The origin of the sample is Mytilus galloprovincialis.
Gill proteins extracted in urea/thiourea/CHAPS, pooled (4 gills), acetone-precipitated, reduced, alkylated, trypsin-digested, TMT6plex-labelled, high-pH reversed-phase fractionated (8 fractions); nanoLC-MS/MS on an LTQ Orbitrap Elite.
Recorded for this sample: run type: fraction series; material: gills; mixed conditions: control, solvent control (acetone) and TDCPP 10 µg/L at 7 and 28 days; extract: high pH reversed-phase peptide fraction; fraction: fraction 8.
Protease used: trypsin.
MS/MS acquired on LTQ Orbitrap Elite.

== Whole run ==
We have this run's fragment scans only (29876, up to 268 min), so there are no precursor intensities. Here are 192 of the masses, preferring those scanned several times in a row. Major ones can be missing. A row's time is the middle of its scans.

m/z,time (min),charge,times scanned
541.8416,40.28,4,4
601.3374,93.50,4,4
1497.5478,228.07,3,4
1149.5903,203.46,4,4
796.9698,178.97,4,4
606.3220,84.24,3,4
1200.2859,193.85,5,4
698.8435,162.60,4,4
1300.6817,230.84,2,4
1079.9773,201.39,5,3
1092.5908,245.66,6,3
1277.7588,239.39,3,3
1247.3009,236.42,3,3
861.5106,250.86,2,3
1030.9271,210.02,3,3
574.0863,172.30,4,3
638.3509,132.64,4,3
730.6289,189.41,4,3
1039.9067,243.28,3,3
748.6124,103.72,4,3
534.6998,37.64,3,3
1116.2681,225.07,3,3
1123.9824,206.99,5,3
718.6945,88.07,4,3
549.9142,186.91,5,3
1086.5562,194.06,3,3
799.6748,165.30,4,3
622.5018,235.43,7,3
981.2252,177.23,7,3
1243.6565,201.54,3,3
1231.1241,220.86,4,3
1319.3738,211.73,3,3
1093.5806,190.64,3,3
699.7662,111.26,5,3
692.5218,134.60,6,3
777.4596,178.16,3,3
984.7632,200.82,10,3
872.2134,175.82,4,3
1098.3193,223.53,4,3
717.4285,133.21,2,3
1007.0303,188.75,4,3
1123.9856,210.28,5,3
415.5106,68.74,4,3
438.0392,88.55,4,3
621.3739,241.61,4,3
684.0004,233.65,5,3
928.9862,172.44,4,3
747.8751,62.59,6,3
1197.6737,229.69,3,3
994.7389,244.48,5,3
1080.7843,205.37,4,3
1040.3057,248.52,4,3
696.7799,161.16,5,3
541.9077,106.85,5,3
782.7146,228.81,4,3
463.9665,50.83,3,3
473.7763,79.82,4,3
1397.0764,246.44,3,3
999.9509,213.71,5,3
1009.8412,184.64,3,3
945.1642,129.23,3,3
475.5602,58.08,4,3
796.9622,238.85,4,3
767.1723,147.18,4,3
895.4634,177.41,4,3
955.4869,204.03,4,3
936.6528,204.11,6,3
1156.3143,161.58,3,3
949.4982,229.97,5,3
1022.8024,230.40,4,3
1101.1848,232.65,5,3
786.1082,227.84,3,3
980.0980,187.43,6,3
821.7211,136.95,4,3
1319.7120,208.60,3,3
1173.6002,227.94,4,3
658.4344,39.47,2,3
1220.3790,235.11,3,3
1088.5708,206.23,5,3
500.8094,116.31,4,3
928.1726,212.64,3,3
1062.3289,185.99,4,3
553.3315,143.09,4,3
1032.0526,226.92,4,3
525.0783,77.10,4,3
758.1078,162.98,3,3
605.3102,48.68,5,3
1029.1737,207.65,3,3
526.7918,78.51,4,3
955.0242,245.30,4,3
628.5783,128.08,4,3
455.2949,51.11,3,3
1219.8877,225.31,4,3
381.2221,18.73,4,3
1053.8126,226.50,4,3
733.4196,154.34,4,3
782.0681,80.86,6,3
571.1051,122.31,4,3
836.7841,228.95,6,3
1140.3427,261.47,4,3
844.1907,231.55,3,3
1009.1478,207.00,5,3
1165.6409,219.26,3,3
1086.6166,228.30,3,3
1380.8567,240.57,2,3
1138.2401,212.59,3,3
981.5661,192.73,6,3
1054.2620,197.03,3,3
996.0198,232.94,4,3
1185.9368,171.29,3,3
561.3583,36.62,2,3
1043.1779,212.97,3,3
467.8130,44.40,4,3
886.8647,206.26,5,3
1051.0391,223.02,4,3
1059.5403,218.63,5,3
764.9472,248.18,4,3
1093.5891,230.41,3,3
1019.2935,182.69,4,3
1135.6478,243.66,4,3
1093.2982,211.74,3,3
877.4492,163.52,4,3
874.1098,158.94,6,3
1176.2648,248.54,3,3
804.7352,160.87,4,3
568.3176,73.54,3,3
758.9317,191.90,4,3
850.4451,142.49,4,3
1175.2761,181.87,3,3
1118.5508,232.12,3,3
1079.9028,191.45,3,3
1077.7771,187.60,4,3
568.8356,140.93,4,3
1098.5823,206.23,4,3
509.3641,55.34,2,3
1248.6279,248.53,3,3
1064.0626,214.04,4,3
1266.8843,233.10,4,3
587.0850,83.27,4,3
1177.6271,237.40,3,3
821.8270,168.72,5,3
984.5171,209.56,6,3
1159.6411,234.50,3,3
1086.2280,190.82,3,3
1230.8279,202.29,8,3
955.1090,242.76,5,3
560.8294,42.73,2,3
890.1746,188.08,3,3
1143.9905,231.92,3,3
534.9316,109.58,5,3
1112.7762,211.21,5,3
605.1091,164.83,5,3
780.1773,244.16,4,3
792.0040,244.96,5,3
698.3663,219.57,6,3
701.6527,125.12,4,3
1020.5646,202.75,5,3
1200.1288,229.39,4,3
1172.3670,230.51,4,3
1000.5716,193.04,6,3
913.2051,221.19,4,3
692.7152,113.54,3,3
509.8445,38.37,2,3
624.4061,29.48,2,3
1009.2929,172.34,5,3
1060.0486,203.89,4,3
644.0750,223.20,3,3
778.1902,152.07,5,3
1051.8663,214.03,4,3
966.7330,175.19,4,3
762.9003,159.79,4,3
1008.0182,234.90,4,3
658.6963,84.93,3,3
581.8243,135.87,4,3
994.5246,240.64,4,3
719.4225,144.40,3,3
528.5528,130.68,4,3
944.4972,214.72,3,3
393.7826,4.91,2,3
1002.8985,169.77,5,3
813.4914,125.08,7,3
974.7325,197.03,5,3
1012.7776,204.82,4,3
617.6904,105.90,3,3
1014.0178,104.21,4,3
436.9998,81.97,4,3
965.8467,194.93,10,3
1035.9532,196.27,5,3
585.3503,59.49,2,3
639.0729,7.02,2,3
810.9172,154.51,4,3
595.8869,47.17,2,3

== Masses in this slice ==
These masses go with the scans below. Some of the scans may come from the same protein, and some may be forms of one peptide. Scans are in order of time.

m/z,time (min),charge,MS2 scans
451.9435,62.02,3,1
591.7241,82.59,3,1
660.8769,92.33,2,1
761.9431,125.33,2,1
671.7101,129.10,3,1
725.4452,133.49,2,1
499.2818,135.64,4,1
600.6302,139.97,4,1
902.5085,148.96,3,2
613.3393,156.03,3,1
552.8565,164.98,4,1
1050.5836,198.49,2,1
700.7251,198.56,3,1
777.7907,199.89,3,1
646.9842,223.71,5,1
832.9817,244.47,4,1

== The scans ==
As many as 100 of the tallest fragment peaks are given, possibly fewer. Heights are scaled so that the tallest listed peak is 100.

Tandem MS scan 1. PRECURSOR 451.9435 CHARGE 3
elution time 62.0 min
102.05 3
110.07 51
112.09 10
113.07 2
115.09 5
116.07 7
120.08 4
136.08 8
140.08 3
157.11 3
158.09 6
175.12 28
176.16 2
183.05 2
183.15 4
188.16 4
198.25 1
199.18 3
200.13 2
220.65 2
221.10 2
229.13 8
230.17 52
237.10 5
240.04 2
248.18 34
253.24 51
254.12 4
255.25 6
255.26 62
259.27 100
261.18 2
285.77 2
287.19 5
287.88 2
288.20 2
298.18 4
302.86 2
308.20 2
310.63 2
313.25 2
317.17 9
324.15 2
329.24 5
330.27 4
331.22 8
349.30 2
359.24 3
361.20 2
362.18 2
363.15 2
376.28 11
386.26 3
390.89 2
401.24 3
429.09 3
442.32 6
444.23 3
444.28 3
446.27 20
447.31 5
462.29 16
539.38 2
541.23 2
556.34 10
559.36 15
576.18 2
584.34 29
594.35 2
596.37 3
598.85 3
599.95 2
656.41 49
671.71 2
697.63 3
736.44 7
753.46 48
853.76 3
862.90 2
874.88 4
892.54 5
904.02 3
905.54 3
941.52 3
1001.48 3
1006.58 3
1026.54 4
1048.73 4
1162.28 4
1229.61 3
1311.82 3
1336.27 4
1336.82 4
Rank 1: (tmt)-TNRPPLSLAR
ID confidence: 0.99
Identified fragments:
112.09	immonium R-NH3
157.11	y1-H2O
158.09	y1-NH3
175.12	y1
229.13	y2-NH3
230.17	intact tag
298.18	int(PLS)
308.20	int(PPL)
331.22	b1
359.24	y3
446.27	y4
559.36	y5
584.34	b3-NH3
656.41	y6
736.44	y7-NH3
753.46	y7
892.54	y8-NH3
1006.58	y9-NH3

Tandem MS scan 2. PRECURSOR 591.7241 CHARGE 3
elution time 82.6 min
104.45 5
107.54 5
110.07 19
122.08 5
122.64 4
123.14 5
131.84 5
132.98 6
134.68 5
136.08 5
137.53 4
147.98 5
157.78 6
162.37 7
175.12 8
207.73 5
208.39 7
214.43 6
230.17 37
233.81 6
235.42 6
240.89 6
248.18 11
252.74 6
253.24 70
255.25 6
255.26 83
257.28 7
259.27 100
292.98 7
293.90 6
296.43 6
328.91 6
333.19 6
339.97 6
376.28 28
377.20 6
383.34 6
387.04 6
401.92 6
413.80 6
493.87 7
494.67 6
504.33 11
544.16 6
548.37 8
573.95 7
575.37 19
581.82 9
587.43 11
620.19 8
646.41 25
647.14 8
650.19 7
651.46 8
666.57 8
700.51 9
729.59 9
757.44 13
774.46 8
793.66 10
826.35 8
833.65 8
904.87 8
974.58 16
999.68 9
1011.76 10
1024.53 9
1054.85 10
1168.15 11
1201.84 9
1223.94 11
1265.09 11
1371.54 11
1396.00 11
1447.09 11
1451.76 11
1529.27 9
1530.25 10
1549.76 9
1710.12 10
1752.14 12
Rank 1: (tmt)-K(tmt)LVTVQAAQK(tmt)
ID confidence: 0.99
Identified fragments:
230.17	intact tag
376.28	y1
504.33	y2
575.37	y3
587.43	b1
646.41	y4
700.51	b2
757.44	y5-NH3
774.46	y5
974.58	y7
999.68	b5

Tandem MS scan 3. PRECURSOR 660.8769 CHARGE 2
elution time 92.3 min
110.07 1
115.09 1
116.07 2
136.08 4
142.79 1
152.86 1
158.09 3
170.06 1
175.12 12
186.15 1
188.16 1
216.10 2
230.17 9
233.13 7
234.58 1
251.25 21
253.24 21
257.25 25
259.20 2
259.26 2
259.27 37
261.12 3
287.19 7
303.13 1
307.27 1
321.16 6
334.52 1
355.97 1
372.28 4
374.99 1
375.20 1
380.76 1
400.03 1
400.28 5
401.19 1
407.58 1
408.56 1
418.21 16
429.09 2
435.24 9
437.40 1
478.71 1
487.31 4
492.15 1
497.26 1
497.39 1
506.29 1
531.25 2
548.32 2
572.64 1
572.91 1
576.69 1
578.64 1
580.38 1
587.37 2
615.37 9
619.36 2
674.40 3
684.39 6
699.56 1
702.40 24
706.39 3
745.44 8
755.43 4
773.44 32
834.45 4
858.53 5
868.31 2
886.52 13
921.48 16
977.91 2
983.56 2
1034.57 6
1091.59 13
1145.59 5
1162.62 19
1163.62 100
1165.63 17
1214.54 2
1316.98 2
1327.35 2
Rank 1: (tmt)-GISQSALPYR
ID confidence: 0.99
Identified fragments:
136.08	immonium Y
158.09	y1-NH3
175.12	y1
230.17	intact tag
259.20	a1
287.19	b1
303.13	int(SQS)
321.16	y2-NH3
372.28	a2
400.28	b2
418.21	y3-NH3
435.24	y3
487.31	b3
548.32	y4
587.37	a4
615.37	b4
619.36	y5
674.40	a5
684.39	b5-H2O
702.40	b5
706.39	y6
745.44	a6
755.43	b6-H2O
773.44	b6
834.45	y7
858.53	a7
886.52	b7
921.48	y8
1034.57	y9

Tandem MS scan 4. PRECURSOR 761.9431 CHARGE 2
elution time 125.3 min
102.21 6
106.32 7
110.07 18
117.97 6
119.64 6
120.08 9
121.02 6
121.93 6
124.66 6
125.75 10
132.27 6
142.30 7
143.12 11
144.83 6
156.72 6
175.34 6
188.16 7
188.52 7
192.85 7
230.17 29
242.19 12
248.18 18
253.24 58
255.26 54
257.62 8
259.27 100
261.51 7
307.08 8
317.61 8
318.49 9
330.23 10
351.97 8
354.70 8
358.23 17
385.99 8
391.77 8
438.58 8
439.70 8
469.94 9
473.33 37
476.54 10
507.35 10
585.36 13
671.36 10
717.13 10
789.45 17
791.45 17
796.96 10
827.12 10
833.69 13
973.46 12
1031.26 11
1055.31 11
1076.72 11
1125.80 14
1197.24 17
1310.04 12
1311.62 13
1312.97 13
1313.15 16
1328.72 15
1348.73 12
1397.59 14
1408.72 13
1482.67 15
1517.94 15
Rank 1: (tmt)-GAVQFGFNPK(tmt)
ID confidence: 0.90
Identified fragments:
120.08	immonium F
230.17	intact tag
330.23	a2
358.23	b2
473.33	y2
585.36	b4
789.45	b6
791.45	y5

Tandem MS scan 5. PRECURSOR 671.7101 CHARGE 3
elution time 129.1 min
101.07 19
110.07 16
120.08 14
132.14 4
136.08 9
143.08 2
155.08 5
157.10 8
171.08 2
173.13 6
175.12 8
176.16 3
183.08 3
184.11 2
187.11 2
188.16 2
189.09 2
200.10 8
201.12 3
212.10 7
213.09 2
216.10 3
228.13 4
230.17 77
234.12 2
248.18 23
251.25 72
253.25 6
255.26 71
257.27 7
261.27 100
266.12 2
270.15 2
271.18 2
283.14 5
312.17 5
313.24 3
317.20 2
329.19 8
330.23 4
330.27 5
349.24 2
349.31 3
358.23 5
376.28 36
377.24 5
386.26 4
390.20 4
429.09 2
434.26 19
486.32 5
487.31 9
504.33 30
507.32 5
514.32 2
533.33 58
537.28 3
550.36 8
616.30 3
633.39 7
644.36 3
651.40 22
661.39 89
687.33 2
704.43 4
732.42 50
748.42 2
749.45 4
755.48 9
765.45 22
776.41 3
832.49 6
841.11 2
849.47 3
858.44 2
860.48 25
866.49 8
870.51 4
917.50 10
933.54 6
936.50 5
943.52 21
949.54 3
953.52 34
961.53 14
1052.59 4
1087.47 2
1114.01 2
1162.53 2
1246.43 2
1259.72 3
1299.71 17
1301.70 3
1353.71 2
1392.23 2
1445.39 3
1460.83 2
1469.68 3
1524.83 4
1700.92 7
Rank 1: (tmt)-FGVQAQTVSTNFQK(tmt)
ID confidence: 0.99
Identified fragments:
101.07	immonium Q
120.08	immonium F
157.10	int(GV)
171.08	int(ST-H2O)
173.13	int(TV-CO)
187.11	int(VS)
189.09	int(ST)
200.10	int(QA)
201.12	int(TV)
216.10	int(TN)
228.13	int(VQ)
230.17	intact tag
349.24	a1
376.28	y1
377.24	b1
434.26	b2
486.32	y2-H2O
487.31	y2-NH3
504.33	y2
533.33	b3
633.39	y3-H2O
644.36	b4-NH3
651.40	y3
661.39	b4
704.43	a5
732.42	b5
748.42	y4-NH3
765.45	y4
832.49	a6
849.47	y5-NH3
860.48	b6
866.49	y5
933.54	a7
936.50	y6-NH3
943.52	b7-H2O
953.52	y6
961.53	b7
1052.59	y7

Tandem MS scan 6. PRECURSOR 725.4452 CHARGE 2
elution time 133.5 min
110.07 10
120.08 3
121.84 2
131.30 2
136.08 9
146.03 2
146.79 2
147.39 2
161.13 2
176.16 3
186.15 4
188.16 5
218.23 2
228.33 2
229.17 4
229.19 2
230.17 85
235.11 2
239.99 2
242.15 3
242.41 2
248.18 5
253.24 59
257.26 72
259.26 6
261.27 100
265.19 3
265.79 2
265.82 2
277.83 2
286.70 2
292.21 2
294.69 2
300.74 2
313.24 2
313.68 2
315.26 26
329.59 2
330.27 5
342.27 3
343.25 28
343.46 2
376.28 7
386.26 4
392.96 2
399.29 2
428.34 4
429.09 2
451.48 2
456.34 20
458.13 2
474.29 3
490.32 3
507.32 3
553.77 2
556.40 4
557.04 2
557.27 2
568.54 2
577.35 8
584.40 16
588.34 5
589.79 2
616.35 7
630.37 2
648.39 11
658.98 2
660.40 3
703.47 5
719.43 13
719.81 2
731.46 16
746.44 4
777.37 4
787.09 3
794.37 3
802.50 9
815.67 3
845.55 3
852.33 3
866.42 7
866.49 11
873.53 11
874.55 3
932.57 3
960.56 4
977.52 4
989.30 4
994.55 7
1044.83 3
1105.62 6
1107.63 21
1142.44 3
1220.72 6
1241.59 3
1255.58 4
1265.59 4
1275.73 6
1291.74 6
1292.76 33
Rank 1: (tmt)-ILQFAASNK(tmt)
ID confidence: 0.99
Identified fragments:
120.08	immonium F
230.17	intact tag
315.26	a1
343.25	b1
376.28	y1
428.34	a2
456.34	b2
490.32	y2
556.40	a3
577.35	y3
584.40	b3
630.37	y4-H2O
648.39	y4
703.47	a4
719.43	y5
731.46	b4
802.50	b5
866.49	y6
873.53	b6
932.57	a7
960.56	b7
977.52	y7-NH3
994.55	y7
1107.63	y8

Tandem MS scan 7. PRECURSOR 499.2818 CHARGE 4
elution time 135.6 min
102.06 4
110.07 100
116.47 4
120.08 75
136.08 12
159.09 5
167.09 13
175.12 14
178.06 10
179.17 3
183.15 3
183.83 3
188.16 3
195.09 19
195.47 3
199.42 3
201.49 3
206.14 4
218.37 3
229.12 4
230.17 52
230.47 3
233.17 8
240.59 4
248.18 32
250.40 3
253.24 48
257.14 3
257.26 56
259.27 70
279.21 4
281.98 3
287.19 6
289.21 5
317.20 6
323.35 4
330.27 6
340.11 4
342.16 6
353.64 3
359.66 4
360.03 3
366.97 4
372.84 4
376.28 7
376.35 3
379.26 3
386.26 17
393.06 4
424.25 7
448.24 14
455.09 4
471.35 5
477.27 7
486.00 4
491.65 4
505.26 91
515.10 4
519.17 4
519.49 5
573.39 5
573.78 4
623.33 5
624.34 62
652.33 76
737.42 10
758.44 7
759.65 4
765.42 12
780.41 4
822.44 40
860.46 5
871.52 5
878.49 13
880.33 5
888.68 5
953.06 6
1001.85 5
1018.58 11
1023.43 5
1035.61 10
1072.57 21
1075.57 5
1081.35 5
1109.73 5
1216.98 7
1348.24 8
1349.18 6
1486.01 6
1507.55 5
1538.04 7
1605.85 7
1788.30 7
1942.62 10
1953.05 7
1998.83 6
Rank 1: (tmt)-SMGFIGHFLDQK(tmt)R
ID confidence: 0.99
Identified fragments:
110.07	immonium H
120.08	immonium F
175.12	y1
230.17	intact tag
289.21	a1
317.20	b1
342.16	int(GHF)
448.24	b2
477.27	a3
505.26	b3
624.34	a4
652.33	b4
737.42	a5
758.44	y4-NH3
765.42	b5
822.44	b6
871.52	y5-NH3
1035.61	y6

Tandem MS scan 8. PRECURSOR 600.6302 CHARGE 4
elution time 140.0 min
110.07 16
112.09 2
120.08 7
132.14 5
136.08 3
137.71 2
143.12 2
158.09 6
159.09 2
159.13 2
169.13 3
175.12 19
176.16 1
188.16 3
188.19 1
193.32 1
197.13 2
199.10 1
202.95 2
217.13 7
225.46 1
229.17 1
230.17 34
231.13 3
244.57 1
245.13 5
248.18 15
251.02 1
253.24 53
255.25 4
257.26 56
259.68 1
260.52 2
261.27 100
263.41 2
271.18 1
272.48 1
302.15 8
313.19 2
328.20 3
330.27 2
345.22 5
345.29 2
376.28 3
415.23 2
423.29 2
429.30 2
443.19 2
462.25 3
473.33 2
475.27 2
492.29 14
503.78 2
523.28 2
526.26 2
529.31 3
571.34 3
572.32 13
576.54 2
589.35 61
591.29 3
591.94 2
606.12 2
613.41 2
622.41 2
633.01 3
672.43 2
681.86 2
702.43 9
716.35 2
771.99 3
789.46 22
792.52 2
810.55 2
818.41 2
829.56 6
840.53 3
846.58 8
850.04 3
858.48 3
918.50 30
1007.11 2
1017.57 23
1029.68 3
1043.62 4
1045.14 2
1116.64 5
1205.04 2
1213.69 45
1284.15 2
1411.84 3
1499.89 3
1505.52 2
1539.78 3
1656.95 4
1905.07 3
Rank 1: (tmt)-K(tmt)LEK(tmt)PVVESLPFGLR
ID confidence: 0.99
Identified fragments:
112.09	immonium R-NH3
120.08	immonium F
158.09	y1-NH3
175.12	y1
230.17	intact tag
271.18	y2-NH3
302.15	int(PFG)
328.20	y3-NH3
345.22	y3
415.23	int(LPFG)
475.27	y4-NH3
492.29	y4
572.32	y5-NH3
589.35	y5
702.43	y6
789.46	y7
829.56	b3
840.53	b9-H2O^2
918.50	y8
1017.57	y9
1116.64	y10
1213.69	y11

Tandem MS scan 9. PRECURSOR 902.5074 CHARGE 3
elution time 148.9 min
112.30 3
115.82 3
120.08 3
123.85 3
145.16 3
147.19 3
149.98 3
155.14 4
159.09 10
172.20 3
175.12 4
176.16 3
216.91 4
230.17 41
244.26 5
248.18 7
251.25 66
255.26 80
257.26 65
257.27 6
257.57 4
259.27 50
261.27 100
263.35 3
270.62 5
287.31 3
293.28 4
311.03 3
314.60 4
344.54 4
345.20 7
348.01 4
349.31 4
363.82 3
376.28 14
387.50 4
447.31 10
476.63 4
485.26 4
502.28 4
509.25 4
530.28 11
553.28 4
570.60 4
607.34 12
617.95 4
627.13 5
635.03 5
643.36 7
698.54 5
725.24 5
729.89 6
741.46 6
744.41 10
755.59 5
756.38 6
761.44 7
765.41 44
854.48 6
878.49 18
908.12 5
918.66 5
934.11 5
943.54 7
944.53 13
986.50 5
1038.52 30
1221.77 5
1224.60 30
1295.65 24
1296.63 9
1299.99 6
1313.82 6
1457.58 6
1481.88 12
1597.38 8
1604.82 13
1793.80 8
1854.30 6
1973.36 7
Rank 1: (tmt)-DGQITK(tmt)PIVAWC(cam)IGTC(cam)AK(tmt)
ID confidence: 0.99
Identified fragments:
159.09	immonium W
230.17	intact tag
345.20	b1
376.28	y1
447.31	y2
502.28	a3
530.28	b3
607.34	y3
643.36	b4
741.46	b10^2
744.41	b5
765.41	y5
878.49	y6
1038.52	y7
1224.60	y8
1295.65	y9
1481.88	b10
1604.82	y12

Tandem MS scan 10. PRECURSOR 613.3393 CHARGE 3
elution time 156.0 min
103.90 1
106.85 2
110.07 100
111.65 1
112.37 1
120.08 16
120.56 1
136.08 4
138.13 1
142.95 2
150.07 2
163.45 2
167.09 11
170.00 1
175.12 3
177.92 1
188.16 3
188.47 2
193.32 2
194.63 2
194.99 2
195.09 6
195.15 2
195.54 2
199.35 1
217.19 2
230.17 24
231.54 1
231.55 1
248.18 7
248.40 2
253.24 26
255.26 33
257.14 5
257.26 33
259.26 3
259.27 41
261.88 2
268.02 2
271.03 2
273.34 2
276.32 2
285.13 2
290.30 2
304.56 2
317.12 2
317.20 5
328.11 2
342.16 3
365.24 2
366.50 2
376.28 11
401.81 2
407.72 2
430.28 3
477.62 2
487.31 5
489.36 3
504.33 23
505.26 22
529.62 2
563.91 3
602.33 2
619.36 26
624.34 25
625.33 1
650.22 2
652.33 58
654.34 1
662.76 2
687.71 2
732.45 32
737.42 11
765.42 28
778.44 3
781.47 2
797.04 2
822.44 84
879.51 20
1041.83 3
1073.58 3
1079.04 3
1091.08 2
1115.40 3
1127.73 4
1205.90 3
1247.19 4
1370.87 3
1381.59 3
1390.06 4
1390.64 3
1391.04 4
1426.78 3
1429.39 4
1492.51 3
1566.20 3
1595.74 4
Against scan 7, this peptide measures about 156.10 Da lighter. Shared peaks include that scan's b1, b3, b4, b5 and b6. Shifted by that mass: that scan's y6 to 879.51 (y5 here).
Rank 1: (tmt)-SMGFIGHFLDQK(tmt)
ID confidence: 0.99
Identified fragments:
110.07	immonium H
120.08	immonium F
167.09	int(GH-CO)
195.09	int(GH)
230.17	intact tag
257.14	int(HF-CO)
285.13	int(HF)
317.20	b1
342.16	int(GHF)
376.28	y1
487.31	y2-NH3
504.33	y2
505.26	b3
619.36	y3
624.34	a4
652.33	b4
732.45	y4
737.42	a5
765.42	b5
822.44	b6
879.51	y5
1073.58	y7

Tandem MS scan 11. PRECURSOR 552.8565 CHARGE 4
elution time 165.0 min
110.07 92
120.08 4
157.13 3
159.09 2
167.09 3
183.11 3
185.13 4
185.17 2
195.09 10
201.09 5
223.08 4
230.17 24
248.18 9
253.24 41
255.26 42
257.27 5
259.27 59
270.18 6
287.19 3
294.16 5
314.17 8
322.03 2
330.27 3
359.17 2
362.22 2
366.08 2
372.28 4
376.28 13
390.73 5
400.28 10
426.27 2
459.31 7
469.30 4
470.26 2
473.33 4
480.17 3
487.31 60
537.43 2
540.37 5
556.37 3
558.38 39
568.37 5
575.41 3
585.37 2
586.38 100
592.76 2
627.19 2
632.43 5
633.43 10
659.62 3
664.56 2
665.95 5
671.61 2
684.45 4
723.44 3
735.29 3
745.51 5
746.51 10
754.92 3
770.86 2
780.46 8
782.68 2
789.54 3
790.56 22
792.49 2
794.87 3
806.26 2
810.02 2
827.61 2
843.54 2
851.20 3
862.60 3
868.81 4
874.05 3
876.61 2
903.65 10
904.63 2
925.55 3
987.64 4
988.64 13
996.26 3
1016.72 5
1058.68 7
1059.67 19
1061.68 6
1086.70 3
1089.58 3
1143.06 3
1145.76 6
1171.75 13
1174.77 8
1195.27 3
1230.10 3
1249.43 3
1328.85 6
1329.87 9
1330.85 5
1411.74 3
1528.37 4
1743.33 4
Rank 1: (tmt)-GISVHGVLAELIGK(tmt)K(tmt)
ID confidence: 0.99
Identified fragments:
110.07	immonium H
157.13	int(LA-CO)
167.09	int(HG-CO)
185.13	int(LA)
195.09	int(HG)
201.09	int(AE)
230.17	intact tag
270.18	int(GVL)
287.19	b1
294.16	int(VHG)
314.17	int(LAE)
362.22	b5^2
372.28	a2
376.28	y1
390.73	b6^2
400.28	b2
459.31	a3
469.30	b3-H2O
487.31	b3
558.38	a4
568.37	b4-H2O
586.38	b4
723.44	b5
780.46	b6
790.56	y3
903.65	y4
1016.72	y5
1145.76	y6

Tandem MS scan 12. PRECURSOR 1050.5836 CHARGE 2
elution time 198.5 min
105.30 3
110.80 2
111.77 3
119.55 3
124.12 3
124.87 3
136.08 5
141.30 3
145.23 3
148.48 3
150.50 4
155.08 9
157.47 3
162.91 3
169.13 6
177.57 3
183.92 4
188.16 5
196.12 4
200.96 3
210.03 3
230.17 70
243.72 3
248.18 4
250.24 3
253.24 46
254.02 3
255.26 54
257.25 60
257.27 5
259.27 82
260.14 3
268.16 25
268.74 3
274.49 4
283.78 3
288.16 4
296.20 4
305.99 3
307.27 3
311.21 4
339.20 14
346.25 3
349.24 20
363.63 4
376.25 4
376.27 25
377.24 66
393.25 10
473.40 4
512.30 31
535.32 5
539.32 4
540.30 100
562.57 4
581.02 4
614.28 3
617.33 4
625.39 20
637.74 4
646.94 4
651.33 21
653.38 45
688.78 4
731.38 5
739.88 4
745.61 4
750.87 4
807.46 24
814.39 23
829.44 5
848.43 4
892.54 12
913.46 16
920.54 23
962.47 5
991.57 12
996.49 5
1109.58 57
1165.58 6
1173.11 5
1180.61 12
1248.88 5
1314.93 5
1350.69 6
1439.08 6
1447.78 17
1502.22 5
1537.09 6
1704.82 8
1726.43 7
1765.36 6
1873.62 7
Rank 1: (tmt)-FYLPGLAPVVYC(cam)DK(tmt)
ID confidence: 0.99
Identified fragments:
136.08	immonium Y
155.08	int(PG)
230.17	intact tag
268.16	int(LPG)
296.20	int(PVV)
339.20	int(PGLA)
349.24	a1
376.27	y1
377.24	b1
512.30	a2
535.32	int(PGLAPV)
540.30	b2
625.39	a3
651.33	y3
653.38	b3
807.46	b5
814.39	y4
892.54	a6
913.46	y5
920.54	b6
991.57	b7
1109.58	y7
1180.61	y8
1447.78	y11

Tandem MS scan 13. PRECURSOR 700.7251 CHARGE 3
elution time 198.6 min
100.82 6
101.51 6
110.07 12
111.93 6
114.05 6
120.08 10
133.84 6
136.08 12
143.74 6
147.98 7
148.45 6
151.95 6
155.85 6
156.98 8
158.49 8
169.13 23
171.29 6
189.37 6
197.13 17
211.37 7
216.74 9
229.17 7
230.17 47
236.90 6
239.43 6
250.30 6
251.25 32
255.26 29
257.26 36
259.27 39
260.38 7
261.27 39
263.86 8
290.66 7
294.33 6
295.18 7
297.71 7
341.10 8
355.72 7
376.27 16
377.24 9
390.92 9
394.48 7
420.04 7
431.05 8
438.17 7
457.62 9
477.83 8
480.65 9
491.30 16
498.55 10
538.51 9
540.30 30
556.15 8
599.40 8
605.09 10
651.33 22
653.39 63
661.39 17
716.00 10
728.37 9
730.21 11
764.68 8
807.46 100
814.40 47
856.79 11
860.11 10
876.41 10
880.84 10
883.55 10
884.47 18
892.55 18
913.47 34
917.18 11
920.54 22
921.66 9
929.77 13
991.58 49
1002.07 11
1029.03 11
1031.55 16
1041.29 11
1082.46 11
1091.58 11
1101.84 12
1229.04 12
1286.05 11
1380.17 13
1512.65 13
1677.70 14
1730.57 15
Same neutral mass as scan 12, at another charge and at about the same time. Shared peaks include scan 12's b3, b5, b6, b7, y1, y3, y4 and y5.
Rank 1: (tmt)-FYLPGLAPVVYC(cam)DK(tmt)
ID confidence: 0.99
Identified fragments:
120.08	immonium F
136.08	immonium Y
230.17	intact tag
376.27	y1
377.24	b1
491.30	y2
540.30	b2
651.33	y3
653.39	b3
807.46	b5
814.40	y4
892.55	a6
913.47	y5
920.54	b6
991.58	b7
1091.58	y7-H2O

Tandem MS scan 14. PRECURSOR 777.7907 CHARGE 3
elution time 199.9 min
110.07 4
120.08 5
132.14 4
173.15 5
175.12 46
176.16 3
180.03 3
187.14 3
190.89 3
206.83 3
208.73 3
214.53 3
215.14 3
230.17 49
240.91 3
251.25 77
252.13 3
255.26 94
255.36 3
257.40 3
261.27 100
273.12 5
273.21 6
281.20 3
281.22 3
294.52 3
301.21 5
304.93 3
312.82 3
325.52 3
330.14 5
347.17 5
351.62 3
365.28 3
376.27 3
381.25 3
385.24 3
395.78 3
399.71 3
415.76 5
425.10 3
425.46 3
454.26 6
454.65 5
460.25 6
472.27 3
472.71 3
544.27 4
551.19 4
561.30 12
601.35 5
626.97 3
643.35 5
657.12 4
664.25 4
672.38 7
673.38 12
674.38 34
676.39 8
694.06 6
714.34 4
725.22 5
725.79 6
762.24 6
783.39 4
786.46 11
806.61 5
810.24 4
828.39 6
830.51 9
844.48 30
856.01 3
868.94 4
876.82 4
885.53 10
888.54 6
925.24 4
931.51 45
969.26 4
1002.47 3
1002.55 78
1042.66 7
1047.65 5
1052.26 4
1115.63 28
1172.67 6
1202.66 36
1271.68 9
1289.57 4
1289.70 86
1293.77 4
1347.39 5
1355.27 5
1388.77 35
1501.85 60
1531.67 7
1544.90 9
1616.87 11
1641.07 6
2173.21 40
Rank 1: (tmt)-AGK(tmt)DLVSSLASGLLTIGDR
ID confidence: 0.99
Identified fragments:
175.12	y1
187.14	int(LT-CO)
215.14	int(LT)
230.17	intact tag
273.12	y2-NH3
273.21	a1
301.21	b1
330.14	y3-NH3
347.17	y3
385.24	int(GLLT)
415.76	b4^2
460.25	y4
544.27	y5-NH3
561.30	y5
674.38	y6
830.51	b4
844.48	y8
931.51	y9
1002.55	y10
1042.66	b6
1115.63	y11
1202.66	y12
1271.68	y13-H2O
1289.70	y13
1388.77	y14
1501.85	y15
1544.90	b12
1616.87	y16

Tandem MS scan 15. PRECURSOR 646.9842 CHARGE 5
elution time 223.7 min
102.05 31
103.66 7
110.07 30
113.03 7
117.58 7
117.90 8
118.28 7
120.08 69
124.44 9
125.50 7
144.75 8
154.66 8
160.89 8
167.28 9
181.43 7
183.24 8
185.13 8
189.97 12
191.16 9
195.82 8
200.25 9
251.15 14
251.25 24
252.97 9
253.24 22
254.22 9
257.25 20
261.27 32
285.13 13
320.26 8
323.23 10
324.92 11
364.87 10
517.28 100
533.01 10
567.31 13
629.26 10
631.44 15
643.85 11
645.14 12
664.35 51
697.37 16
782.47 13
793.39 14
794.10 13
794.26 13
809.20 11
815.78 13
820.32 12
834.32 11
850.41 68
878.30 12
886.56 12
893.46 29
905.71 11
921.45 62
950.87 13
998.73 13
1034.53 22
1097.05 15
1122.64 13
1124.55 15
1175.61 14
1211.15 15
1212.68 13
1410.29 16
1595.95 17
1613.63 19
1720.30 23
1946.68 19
Rank 1: (tmt)-GTEFEGAIIALFHLIATK(tmt)NDK(tmt)VR
ID confidence: 0.90
Identified fragments:
102.05	immonium E
110.07	immonium H
120.08	immonium F
517.28	b3
631.44	y3
664.35	b4
793.39	b5
850.41	b6
893.46	a7
921.45	b7
1034.53	b8

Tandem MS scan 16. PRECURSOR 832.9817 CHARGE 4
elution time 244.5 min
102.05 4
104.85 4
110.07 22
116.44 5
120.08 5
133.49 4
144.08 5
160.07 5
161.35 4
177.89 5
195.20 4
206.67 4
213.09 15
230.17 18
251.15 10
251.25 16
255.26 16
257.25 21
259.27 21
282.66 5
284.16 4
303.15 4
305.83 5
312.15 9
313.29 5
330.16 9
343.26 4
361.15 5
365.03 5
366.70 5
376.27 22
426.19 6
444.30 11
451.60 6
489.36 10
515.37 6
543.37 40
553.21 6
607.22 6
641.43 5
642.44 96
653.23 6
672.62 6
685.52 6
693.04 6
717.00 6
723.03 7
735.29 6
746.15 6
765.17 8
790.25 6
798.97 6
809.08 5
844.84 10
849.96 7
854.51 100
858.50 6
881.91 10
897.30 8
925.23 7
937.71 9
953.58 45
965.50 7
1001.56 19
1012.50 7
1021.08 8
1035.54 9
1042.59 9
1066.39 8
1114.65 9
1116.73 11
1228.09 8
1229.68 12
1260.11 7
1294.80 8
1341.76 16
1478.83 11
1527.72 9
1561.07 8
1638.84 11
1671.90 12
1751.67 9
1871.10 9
Rank 1: (tmt)-ITVVPDVISELVNLEHLNLFNNHIK(tmt)
ID confidence: 0.98
Identified fragments:
102.05	immonium E
110.07	immonium H
120.08	immonium F
213.09	int(PD)
230.17	intact tag
251.15	int(HL)
312.15	int(VPD)
330.16	int(ISE)
343.26	b1
376.27	y1
444.30	b2
489.36	y2
515.37	a3
543.37	b3
642.44	b4
854.51	b6
953.58	b7
1001.56	y6
1042.59	b17-NH3^2
1114.65	y7
1229.68	b20-NH3^2
1341.76	y9
1478.83	y10

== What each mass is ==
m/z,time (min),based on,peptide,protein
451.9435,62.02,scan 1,(tmt)-TNRPPLSLAR,Large subunit ribosomal protein L18e (A0A8B6FZD9)
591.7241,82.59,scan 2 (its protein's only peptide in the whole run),(tmt)-K(tmt)LVTVQAAQK(tmt),Uncharacterized protein (A0A3L5TUR2) (rests on one peptide)
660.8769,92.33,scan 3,(tmt)-GISQSALPYR,Small ribosomal subunit protein uS15 (A0A8B6D7T2)
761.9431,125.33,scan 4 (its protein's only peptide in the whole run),(tmt)-GAVQFGFNPK(tmt),Heat shock 70 kDa protein 12B (A0A8B6GHH8) (rests on one peptide)
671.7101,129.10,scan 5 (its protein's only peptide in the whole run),(tmt)-FGVQAQTVSTNFQK(tmt),Proteasome subunit beta (A0A8B6BEW3) (rests on one peptide)
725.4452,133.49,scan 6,(tmt)-ILQFAASNK(tmt),Ras GTPase-activating-like protein IQGAP1 (A0A8B6EJ05)
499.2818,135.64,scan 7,(tmt)-SMGFIGHFLDQK(tmt)R,ATP-citrate synthase (A0A8B6DV70)
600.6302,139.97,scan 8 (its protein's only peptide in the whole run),(tmt)-K(tmt)LEK(tmt)PVVESLPFGLR,Galectin domain-containing protein (A0A8B6H8S0) (rests on one peptide)
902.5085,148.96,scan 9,(tmt)-DGQITK(tmt)PIVAWC(cam)IGTC(cam)AK(tmt),ATP-citrate synthase (A0A8B6DV70)
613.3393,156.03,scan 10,(tmt)-SMGFIGHFLDQK(tmt),ATP-citrate synthase (A0A8B6DV70)
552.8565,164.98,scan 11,(tmt)-GISVHGVLAELIGK(tmt)K(tmt),Pyruvate dehydrogenase E1 component subunit alpha (A0A8B6BVX9)
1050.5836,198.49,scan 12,(tmt)-FYLPGLAPVVYC(cam)DK(tmt),Transmembrane 9 superfamily member (A0A8B6CSF5)
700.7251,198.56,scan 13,(tmt)-FYLPGLAPVVYC(cam)DK(tmt),Transmembrane 9 superfamily member (A0A8B6CSF5)
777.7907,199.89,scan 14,(tmt)-AGK(tmt)DLVSSLASGLLTIGDR,ATP-citrate synthase (A0A8B6DV70)
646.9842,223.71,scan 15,(tmt)-GTEFEGAIIALFHLIATK(tmt)NDK(tmt)VR,Protein transport protein SEC61 subunit alpha (A0A8B6CQ13)
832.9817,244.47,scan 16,(tmt)-ITVVPDVISELVNLEHLNLFNNHIK(tmt),Disease resistance R13L4/SHOC-2-like LRR domain-containing protein (A0A8B6FMJ2)

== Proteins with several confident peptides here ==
- Scans 7, 9, 10 and 14: 4 peptides of ATP-citrate synthase (MGAL_10B008351, A0A8B6DV70). These scans cover residues 719-736, 902-920 and 1052-1064 of its 1095 residues.